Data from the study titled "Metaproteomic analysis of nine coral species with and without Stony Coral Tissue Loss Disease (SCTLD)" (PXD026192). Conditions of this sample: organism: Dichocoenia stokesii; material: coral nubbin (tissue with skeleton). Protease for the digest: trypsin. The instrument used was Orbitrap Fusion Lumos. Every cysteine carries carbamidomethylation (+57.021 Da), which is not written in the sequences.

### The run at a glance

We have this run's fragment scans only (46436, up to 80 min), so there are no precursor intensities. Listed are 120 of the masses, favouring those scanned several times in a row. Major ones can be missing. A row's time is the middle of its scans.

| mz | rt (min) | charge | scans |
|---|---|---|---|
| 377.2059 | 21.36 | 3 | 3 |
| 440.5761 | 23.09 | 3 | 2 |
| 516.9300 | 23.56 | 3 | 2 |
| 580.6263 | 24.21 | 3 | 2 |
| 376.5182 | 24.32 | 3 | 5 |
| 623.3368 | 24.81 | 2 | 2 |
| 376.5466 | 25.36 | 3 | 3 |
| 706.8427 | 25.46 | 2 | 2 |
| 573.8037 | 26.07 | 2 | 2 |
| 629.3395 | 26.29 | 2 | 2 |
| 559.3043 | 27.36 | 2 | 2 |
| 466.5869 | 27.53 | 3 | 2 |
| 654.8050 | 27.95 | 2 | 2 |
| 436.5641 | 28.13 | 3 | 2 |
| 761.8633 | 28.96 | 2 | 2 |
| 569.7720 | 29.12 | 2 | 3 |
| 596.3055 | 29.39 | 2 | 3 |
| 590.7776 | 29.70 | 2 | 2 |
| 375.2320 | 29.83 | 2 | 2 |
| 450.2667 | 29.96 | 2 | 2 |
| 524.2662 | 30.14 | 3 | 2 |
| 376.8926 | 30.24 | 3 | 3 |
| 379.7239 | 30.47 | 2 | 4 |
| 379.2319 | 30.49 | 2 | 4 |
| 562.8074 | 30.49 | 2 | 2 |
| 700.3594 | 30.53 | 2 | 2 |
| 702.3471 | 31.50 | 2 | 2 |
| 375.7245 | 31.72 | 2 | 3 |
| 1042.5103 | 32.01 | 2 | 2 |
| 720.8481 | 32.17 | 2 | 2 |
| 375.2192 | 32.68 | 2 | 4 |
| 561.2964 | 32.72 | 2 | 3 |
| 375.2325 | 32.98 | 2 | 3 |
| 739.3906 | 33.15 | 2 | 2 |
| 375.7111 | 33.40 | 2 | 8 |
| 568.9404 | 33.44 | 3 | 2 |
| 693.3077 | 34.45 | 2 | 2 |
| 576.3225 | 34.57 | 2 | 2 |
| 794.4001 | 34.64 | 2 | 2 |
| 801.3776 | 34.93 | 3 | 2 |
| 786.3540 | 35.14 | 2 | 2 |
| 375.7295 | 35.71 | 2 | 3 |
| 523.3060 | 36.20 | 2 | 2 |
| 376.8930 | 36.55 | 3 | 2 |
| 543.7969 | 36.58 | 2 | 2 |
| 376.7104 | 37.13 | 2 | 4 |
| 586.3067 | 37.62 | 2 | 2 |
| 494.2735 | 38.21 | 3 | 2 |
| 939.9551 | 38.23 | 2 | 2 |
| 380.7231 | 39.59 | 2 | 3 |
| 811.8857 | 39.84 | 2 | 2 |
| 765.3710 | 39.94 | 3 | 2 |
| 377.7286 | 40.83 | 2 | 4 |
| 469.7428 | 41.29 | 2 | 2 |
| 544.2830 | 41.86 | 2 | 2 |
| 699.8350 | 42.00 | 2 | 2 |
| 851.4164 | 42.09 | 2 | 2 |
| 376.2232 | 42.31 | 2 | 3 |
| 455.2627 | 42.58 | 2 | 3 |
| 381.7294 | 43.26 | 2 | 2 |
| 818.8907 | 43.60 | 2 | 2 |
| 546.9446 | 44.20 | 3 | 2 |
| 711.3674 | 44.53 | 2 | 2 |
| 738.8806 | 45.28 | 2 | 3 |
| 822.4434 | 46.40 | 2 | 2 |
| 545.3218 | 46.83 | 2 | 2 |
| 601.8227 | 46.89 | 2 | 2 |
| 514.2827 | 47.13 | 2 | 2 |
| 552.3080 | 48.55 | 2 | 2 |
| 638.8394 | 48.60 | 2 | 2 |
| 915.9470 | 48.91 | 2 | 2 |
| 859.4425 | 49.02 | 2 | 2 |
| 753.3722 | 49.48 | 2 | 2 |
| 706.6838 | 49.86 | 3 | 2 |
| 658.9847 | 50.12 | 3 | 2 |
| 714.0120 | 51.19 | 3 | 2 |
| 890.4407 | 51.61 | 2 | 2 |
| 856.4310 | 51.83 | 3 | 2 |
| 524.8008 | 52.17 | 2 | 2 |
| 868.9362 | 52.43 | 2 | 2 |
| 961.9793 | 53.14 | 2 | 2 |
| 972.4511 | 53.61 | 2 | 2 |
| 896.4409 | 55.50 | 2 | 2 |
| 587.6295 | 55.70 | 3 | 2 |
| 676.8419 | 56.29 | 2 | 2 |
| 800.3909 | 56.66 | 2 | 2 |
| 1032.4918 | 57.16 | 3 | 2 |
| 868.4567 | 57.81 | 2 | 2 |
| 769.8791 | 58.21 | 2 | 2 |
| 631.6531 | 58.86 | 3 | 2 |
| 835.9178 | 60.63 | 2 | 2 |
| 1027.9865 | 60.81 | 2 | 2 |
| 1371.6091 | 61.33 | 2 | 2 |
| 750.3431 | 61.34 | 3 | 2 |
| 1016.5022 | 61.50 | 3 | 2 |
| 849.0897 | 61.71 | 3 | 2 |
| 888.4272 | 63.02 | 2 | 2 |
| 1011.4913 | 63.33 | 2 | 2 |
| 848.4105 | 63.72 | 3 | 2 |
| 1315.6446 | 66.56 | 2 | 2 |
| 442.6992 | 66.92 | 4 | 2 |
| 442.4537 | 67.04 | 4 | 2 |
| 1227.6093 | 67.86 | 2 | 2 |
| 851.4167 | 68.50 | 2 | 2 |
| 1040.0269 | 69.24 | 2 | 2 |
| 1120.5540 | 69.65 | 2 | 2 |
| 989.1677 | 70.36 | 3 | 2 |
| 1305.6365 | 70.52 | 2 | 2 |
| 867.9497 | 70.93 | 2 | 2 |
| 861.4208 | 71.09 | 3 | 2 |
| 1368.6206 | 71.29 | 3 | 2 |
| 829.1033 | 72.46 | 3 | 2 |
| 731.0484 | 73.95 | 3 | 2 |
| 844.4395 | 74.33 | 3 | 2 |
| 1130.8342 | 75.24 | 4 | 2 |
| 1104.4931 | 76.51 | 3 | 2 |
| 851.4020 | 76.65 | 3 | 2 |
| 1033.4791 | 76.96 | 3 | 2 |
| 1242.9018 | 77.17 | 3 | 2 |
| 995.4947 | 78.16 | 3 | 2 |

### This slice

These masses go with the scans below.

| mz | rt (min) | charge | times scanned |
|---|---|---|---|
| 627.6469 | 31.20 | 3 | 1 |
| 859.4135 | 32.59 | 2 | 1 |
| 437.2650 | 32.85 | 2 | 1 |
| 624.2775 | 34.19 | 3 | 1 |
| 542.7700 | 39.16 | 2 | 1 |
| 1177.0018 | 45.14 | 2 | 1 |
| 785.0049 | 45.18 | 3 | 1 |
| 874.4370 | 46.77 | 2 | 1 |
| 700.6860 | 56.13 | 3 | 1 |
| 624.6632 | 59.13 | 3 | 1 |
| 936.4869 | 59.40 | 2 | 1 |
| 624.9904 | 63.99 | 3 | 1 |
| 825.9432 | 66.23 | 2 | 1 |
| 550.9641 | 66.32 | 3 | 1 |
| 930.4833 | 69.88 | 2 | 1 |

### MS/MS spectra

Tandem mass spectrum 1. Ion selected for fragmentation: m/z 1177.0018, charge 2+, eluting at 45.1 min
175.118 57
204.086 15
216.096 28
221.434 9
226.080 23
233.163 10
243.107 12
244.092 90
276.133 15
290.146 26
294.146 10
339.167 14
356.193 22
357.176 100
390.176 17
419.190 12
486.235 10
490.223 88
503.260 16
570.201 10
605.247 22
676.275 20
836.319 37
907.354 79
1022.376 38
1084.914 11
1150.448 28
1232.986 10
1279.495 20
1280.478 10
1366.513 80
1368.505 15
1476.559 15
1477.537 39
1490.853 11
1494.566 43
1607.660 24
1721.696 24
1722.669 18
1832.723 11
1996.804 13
Peptide call: NELFQNLQSEQDACADAEDR
How sure: secure
Matched peaks:
175.118  y1
216.096  a2
226.080  b2-H2O
243.107  internal QN
244.092  b2
276.133  internal FQ
290.146  y2
339.167  b3-H2O
356.193  internal QNL
357.176  b3
390.176  internal FQN
419.190  y3
486.235  b4-H2O
490.223  y4
503.260  internal LFQN
605.247  y5
836.319  y7
907.354  y8
1022.376  y9
1150.448  y10
1279.495  y11
1366.513  y12
1476.559  y13-H2O
1477.537  y13-NH3
1494.566  y13
1607.660  y14
1721.696  y15
1832.723  y16-NH3
1996.804  y17

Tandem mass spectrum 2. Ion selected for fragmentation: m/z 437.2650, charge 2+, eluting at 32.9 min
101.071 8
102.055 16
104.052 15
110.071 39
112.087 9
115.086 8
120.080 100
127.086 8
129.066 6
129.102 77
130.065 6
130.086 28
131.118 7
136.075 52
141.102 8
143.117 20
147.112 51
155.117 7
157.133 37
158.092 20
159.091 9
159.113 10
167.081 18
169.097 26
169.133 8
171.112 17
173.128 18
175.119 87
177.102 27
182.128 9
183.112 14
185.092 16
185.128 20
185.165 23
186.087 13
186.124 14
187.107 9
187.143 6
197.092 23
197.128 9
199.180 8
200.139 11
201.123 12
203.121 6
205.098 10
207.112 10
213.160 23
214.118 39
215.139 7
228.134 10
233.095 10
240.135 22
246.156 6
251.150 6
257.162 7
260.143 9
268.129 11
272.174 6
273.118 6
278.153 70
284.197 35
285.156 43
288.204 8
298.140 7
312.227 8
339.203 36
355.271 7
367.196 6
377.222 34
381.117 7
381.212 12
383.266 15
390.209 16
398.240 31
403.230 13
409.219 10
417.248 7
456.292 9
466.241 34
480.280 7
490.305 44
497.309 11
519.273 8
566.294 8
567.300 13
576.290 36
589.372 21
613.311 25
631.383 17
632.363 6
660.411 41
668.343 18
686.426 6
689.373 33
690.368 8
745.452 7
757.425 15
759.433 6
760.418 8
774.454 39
Peptide call: VNAVLVMK
How sure: secure
Matched peaks:
104.052  immonium M
129.102  y1-H2O
130.086  y1-NH3
147.112  y1
186.124  a2
197.092  b2-NH3
214.118  b2
257.162  a3
260.143  y2-H2O
268.129  b3-NH3
278.153  y2
284.197  internal AVL
285.156  b3
312.227  internal VLV
367.196  b4-NH3
377.222  y3
383.266  internal AVLV
398.240  internal NAVL
480.280  b5-NH3
490.305  y4
497.309  b5
589.372  y5
660.411  y6
757.425  y7-NH3
774.454  y7

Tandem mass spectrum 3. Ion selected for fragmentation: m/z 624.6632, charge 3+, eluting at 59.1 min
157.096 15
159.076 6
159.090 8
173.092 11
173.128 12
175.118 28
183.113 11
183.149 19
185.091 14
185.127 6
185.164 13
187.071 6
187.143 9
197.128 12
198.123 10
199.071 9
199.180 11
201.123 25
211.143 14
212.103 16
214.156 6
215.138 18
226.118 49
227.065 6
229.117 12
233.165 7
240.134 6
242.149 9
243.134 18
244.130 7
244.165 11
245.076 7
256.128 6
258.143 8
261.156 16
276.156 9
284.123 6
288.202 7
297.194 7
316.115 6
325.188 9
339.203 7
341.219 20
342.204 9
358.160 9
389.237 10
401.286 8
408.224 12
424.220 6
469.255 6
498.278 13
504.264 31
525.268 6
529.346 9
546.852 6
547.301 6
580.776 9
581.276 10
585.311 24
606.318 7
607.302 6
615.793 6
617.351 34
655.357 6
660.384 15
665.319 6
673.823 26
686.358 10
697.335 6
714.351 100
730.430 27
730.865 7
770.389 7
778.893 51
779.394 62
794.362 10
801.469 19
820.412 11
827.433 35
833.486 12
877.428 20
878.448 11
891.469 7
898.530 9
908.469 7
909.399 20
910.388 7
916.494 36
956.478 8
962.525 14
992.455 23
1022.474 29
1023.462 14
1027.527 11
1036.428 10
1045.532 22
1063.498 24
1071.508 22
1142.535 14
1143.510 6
Peptide call: NRLNSELEDALIDLEK
How sure: secure
Matched peaks:
258.143  y2-H2O
276.156  y2
316.115  internal EDA
342.204  internal LID
358.160  internal LED
389.237  y3
498.278  b4
504.264  y4
585.311  b5
617.351  y5
686.358  a6
697.335  b6-NH3
714.351  b6
730.430  y6
801.469  y7
827.433  b7
916.494  y8
956.478  b8
1027.527  y9-H2O
1045.532  y9
1071.508  b9
1142.535  b10

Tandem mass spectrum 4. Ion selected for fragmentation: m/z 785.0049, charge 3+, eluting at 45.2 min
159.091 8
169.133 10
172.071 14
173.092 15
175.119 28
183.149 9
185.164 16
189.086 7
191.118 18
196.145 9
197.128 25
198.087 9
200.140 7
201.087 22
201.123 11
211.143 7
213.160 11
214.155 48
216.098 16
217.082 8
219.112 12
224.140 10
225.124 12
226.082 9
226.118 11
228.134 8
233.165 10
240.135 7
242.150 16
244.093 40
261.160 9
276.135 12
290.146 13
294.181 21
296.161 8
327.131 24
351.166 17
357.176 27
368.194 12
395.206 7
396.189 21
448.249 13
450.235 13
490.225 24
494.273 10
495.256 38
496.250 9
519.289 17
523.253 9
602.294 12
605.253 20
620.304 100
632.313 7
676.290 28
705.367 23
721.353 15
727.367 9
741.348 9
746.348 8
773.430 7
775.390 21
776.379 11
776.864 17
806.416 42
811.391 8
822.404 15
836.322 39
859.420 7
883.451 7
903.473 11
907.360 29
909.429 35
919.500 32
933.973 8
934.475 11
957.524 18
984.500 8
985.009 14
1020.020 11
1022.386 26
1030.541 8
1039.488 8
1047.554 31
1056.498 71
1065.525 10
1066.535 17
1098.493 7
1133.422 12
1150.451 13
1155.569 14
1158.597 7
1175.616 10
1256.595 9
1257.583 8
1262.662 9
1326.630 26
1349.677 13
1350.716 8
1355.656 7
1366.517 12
Same neutral mass as scan 1, at another charge and at about the same time. The peaks in common include that scan's y2, y4, y5, y7, y8, y9, y10 and y12.
Peptide call: NELFQNLQSEQDACADAEDR
How sure: secure
Matched peaks:
175.119  y1
216.098  a2
226.082  b2-H2O
244.093  b2
290.146  y2
357.176  b3
490.225  y4
605.253  y5
676.290  y6
746.348  b6
836.322  y7
907.360  y8
1022.386  y9
1133.422  y10-NH3
1150.451  y10
1366.517  y12

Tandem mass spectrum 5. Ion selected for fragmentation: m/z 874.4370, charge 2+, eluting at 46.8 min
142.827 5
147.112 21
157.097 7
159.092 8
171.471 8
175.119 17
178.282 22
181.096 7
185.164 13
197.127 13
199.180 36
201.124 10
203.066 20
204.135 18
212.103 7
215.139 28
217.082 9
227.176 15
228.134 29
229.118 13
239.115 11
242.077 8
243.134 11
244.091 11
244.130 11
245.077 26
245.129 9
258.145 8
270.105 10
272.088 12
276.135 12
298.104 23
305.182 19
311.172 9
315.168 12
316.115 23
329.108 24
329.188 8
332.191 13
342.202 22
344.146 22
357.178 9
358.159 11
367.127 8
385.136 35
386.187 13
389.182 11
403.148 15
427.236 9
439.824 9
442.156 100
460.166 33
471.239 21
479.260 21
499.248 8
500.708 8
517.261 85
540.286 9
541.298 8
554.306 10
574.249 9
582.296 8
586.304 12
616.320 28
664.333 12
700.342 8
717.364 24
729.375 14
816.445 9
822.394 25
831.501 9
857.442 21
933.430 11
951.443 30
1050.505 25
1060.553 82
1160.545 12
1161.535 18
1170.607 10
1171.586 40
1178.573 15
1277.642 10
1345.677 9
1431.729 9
Peptide call: LVEEVQVEGTFPDGTK
How sure: secure
Matched peaks:
147.112  y1
185.164  a2
305.182  y3
342.202  b3
357.178  internal EVQ
358.159  internal VEE
471.239  b4
499.248  y5-H2O
517.261  y5
664.333  y6
822.394  y8
933.430  y9-H2O
951.443  y9
1050.505  y10
1160.545  y11-H2O
1161.535  y11-NH3
1178.573  y11
1277.642  y12

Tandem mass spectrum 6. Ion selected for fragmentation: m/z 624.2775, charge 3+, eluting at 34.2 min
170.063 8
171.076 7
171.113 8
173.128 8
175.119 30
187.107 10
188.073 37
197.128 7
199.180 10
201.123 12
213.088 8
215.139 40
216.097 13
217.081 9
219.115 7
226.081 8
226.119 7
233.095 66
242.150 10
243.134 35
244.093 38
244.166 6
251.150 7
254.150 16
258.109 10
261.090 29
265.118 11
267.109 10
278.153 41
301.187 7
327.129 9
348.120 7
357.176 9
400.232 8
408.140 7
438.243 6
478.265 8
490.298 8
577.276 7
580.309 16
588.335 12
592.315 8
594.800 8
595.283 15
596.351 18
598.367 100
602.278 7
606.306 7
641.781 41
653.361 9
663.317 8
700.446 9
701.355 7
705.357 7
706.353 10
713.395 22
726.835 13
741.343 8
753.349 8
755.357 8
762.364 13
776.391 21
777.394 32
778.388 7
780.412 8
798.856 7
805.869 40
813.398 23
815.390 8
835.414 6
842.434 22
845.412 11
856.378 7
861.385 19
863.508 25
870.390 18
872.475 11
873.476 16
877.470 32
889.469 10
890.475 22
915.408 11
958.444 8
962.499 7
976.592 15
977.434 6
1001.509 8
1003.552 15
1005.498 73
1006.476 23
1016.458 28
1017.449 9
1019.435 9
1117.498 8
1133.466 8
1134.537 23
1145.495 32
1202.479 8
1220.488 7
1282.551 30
Peptide call: MESAGIHETCYNSIMK
How sure: secure
Matched peaks:
216.097  internal SAG
233.095  a2
242.150  internal AGI
261.090  b2
278.153  y2
348.120  b3
478.265  y4
592.315  y5
641.781  y10^2+
726.835  y12^2+
753.349  y13-H2O^2+
805.869  y14^2+
861.385  y15-H2O^2+
870.390  y15^2+
915.408  y7
1016.458  y8
1145.495  y9
1282.551  y10

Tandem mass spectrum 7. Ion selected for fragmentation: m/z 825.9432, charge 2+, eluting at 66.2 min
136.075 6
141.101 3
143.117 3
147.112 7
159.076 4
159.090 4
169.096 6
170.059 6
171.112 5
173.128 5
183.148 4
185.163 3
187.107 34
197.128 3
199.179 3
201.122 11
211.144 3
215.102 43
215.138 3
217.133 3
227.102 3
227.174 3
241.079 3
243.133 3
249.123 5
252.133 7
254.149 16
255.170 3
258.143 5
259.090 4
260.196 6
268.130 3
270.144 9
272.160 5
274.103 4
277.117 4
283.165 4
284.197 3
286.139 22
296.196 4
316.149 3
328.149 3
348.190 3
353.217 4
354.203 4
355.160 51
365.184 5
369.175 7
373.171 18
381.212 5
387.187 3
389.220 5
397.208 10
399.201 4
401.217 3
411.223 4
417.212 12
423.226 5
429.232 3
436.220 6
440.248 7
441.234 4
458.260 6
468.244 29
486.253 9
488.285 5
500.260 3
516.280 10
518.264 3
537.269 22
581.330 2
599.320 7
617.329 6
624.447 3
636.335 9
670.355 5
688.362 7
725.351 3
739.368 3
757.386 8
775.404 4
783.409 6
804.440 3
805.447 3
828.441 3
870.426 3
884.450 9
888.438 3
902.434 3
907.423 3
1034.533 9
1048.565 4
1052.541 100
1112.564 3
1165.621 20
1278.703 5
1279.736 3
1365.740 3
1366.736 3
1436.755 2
Peptide call: DVASLLPATFVTASMK
How sure: secure
Matched peaks:
141.101  internal PA-CO
143.117  internal VA-CO
147.112  y1
159.076  internal AS
169.096  internal PA
171.112  internal VA
173.128  internal SL-CO
183.148  internal LP-CO
187.107  a2
199.179  internal LL-CO
201.122  internal SL
211.144  internal LP
215.102  b2
227.174  internal LL
249.123  internal TF
252.133  internal PAT-H2O
254.149  internal ASL-H2O
258.143  a3
268.130  b3-H2O
270.144  internal PAT
272.160  internal ASL
286.139  b3
348.190  internal TFV
355.160  b4-H2O
365.184  y3
373.171  b4
417.212  internal PATF
436.220  y4
458.260  a5
468.244  b5-H2O
486.253  b5
516.280  internal PATFV
518.264  y10-NH3^2+
537.269  y5
581.330  b6-H2O
617.329  internal PATFVT
636.335  y6
783.409  y7
884.450  y8
1034.533  y10-H2O
1052.541  y10
1165.621  y11
1278.703  y12
1365.740  y13
1366.736  y13 13C

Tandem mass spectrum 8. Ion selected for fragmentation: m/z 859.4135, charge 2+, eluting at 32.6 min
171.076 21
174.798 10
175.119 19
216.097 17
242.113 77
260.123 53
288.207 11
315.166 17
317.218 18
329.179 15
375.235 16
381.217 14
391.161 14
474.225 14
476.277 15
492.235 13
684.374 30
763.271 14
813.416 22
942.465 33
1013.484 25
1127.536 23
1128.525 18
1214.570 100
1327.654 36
Peptide call: STAMLSNAEEHATLSR
How sure: secure
Matched peaks:
171.076  b2-H2O
175.119  y1
242.113  b3-H2O
260.123  b3
315.166  internal LSN
375.235  y3
391.161  b4
476.277  y4
684.374  y6
813.416  y7
942.465  y8
1013.484  y9
1127.536  y10
1214.570  y11
1327.654  y12

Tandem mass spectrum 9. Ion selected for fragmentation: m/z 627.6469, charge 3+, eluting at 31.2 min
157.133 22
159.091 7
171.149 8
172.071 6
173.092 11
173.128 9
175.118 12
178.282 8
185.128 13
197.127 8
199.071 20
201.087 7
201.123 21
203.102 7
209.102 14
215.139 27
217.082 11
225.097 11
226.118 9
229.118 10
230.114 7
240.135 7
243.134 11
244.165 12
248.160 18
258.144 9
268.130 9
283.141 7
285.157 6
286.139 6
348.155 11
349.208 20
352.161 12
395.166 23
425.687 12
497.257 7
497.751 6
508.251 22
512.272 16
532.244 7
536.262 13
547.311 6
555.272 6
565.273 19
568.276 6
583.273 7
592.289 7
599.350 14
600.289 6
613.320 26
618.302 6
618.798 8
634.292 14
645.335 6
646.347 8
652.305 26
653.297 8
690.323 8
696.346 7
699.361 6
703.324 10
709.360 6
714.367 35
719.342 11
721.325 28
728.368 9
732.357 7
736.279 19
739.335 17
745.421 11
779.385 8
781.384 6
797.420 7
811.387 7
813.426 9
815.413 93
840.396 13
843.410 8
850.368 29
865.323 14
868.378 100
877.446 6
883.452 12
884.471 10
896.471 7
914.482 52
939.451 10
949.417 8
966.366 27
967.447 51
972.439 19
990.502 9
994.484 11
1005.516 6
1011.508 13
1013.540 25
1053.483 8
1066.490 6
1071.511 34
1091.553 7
Peptide call: not identified

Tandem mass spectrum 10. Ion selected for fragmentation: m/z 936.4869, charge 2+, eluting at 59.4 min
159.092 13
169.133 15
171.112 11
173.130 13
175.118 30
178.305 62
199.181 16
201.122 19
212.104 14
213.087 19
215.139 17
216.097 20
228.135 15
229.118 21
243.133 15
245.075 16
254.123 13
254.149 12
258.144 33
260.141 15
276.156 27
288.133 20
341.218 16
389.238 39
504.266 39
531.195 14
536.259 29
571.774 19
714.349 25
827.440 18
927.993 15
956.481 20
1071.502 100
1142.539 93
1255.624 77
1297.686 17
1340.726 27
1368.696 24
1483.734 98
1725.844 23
The same neutral mass as scan 3, at another charge and at about the same time. The peaks in common include scan 3's b6, b7, b8, b9, b10, y2, y3 and y4.
Peptide call: NRLNSELEDALIDLEK
How sure: secure
Matched peaks:
201.122  internal ID-CO
215.139  internal EL-CO
228.135  internal LN
229.118  internal ID
243.133  internal EL
245.075  internal ED
254.123  b2-NH3
258.144  y2-H2O
276.156  y2
389.238  y3
504.266  y4
536.259  b9^2+
571.774  b10^2+
714.349  b6
827.440  b7
956.481  b8
1071.502  b9
1142.539  b10
1255.624  b11
1368.696  b12
1483.734  b13
1725.844  b15

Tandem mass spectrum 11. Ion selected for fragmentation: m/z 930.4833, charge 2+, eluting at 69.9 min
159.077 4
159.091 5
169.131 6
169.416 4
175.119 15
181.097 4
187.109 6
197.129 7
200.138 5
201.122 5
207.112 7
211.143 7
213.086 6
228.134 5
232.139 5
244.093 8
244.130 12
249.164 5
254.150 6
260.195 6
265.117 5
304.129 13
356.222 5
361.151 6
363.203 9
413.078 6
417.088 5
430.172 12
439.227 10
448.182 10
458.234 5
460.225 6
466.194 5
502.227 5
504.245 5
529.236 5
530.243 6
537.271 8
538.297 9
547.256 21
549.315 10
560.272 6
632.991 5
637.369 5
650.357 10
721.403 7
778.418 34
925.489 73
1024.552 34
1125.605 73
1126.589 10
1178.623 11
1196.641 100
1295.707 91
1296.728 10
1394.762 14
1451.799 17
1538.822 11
Peptide call: SSFSGVVATVFGATGFLGR
How sure: secure
Matched peaks:
159.077  internal TG
175.119  y1
201.122  internal TV
232.139  y2
244.130  internal SGV
304.129  b3-H2O
448.182  b5-H2O
466.194  b5
547.256  b6-H2O
549.315  y5
650.357  y6
721.403  y7
778.418  y8
925.489  y9
1024.552  y10
1125.605  y11
1178.623  y12-H2O
1196.641  y12
1295.707  y13
1394.762  y14
1451.799  y15
1538.822  y16

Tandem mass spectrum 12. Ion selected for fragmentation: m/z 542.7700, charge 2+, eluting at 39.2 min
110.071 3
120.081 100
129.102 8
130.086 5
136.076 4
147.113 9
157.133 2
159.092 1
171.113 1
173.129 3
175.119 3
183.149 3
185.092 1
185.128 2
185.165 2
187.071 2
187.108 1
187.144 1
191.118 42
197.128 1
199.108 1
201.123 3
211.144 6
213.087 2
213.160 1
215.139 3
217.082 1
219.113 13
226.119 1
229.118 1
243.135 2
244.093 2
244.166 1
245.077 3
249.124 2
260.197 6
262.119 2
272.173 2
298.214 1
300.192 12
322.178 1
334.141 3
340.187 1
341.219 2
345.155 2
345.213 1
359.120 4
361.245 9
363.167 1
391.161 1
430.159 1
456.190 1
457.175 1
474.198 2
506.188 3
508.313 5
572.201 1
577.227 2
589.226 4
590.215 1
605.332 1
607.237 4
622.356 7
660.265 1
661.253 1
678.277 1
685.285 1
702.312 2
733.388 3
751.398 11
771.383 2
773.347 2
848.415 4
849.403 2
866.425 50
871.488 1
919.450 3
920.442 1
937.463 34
Peptide call: FADENFTLK
How sure: secure
Matched peaks:
120.081  immonium F
129.102  y1-H2O
130.086  y1-NH3
147.113  y1
187.071  internal AD
187.144  internal TL-CO
191.118  a2
197.128  internal TL-H2O
215.139  internal TL
217.082  internal DE-CO
219.113  b2
244.093  internal EN
245.077  internal DE
249.124  internal FT
260.197  y2
262.119  internal NF
334.141  b3
345.155  internal NFT-H2O
359.120  internal DEN
361.245  y3
363.167  internal NFT
391.161  internal ENF
430.159  internal ADEN
506.188  internal DENF
508.313  y4
577.227  b5
605.332  y5-NH3
622.356  y5
733.388  y6-H2O
751.398  y6
848.415  y7-H2O
849.403  y7-NH3
866.425  y7
919.450  y8-H2O
920.442  y8-NH3
937.463  y8

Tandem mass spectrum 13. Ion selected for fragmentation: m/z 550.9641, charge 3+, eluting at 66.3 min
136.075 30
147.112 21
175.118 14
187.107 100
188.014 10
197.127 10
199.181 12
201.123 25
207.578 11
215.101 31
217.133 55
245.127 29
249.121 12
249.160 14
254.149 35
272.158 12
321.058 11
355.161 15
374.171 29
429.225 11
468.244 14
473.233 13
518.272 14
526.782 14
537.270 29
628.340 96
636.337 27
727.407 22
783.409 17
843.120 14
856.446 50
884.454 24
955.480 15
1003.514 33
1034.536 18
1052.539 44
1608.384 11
Same neutral mass as scan 7, in a different charge state and at about the same time. Shared peaks include that scan's b2, y1, y5, y6, y7, y8 and y10.
Peptide call: DVASLLPATFVTASMK
How sure: secure
Matched peaks:
147.112  y1
187.107  a2
201.123  internal SL
215.101  b2
249.121  internal TF
254.149  internal ASL-H2O
272.158  internal ASL
355.161  b4-H2O
468.244  b5-H2O
518.272  y10-NH3^2+
526.782  y10^2+
537.270  y5
636.337  y6
783.409  y7
884.454  y8
955.480  y9
1034.536  y10-H2O
1052.539  y10

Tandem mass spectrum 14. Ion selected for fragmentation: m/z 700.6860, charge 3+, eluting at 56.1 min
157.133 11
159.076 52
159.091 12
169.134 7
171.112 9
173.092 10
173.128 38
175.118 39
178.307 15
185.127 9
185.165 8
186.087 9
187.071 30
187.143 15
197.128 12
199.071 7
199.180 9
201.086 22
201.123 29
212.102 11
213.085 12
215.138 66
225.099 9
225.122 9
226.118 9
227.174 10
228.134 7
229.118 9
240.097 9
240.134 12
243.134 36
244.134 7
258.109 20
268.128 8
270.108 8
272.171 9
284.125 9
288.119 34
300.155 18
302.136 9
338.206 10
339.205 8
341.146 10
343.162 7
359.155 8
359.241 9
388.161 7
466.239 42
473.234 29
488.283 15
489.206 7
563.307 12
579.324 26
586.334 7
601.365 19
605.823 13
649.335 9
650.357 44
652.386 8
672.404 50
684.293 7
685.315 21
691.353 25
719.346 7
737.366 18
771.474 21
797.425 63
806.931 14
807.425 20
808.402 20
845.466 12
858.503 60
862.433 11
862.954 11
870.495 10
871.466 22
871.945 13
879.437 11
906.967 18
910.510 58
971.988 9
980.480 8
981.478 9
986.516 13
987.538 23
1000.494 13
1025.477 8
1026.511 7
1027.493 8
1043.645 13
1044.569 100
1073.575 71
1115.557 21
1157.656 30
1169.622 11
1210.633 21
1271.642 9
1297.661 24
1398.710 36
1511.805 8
Peptide call: TGEAETITSHYLFALGAYR
How sure: secure
Matched peaks:
159.076  b2
175.118  y1
240.097  internal GEA-H2O
258.109  internal GEA
270.108  b3-H2O
284.125  internal AET-H2O
288.119  b3
302.136  internal AET
341.146  b4-H2O
359.155  b4
388.161  internal SHY
466.239  y4
489.206  internal TSHY
579.324  y5
605.823  y10^2+
649.335  y11^2+
650.357  y6
691.353  y12-NH3^2+
797.425  y7
806.931  y14^2+
862.433  y15-H2O^2+
906.967  y16^2+
910.510  y8
1073.575  y9
1210.633  y10
1297.661  y11
1398.710  y12
1511.805  y13

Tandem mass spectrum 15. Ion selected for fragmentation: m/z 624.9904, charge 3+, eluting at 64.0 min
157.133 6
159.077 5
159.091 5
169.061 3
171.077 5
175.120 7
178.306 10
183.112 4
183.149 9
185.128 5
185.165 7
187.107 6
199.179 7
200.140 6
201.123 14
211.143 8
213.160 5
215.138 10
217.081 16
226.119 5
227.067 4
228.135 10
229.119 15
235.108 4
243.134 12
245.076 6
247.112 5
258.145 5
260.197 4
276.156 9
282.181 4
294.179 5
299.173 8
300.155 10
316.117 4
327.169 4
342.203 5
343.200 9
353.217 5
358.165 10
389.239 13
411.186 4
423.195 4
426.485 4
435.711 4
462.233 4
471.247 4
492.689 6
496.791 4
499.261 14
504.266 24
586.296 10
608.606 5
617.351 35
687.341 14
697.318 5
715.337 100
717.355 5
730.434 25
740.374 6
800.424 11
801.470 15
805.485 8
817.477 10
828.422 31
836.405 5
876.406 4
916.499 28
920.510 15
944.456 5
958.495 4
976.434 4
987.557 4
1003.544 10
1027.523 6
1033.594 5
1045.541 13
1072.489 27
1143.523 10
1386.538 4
Relative to scan 3, the neutral mass is about 0.98 Da heavier. The peaks in common include scan 3's y2, y3, y4, y5, y6, y7, y8 and y9. Moved by the same mass: that scan's b4 to 499.261, b5 to 586.296, b6 to 715.337, b7 to 828.422, b9 to 1072.489.
Peptide call: N(deam)RLNSELEDALIDLEK
How sure: uncertain
Other possibilities: NRLN(deam)SELEDALIDLEK [uncertain]
Positional isomers that this scan does not fully resolve.
Matched peaks, taking the likeliest candidate:
157.133  internal AL-CO
185.128  internal AL
200.140  internal LN-CO
201.123  internal ID-CO
215.138  internal EL-CO
217.081  internal SE
227.067  internal ED-H2O
228.135  internal LN
229.119  internal ID
243.134  internal EL
245.076  internal ED
258.145  y2-H2O
276.156  y2
300.155  internal DAL
342.203  internal LID
389.239  y3
471.247  internal IDLE
499.261  b4
504.266  y4
586.296  b5
617.351  y5
687.341  a6
715.337  b6
730.434  y6
800.424  a7
801.470  y7
828.422  b7
916.499  y8
1027.523  y9-H2O
1045.541  y9
1072.489  b9
1143.523  b10

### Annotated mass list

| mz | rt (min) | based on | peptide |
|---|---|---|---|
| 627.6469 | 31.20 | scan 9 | no label |
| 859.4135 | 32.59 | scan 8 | STAMLSNAEEHATLSR |
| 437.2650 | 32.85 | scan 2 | VNAVLVMK |
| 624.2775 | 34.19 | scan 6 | MESAGIHETCYNSIMK |
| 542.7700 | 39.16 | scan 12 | FADENFTLK |
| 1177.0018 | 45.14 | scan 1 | NELFQNLQSEQDACADAEDR |
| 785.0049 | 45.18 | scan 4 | NELFQNLQSEQDACADAEDR |
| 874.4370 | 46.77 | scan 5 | LVEEVQVEGTFPDGTK |
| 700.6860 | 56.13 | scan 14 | TGEAETITSHYLFALGAYR |
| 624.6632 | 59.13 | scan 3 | NRLNSELEDALIDLEK |
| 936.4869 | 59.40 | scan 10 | NRLNSELEDALIDLEK |
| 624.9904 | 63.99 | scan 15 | N(deam)RLNSELEDALIDLEK (site uncertain) |
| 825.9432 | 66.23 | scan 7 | DVASLLPATFVTASMK |
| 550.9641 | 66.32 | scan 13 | DVASLLPATFVTASMK |
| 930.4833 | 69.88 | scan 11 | SSFSGVVATVFGATGFLGR |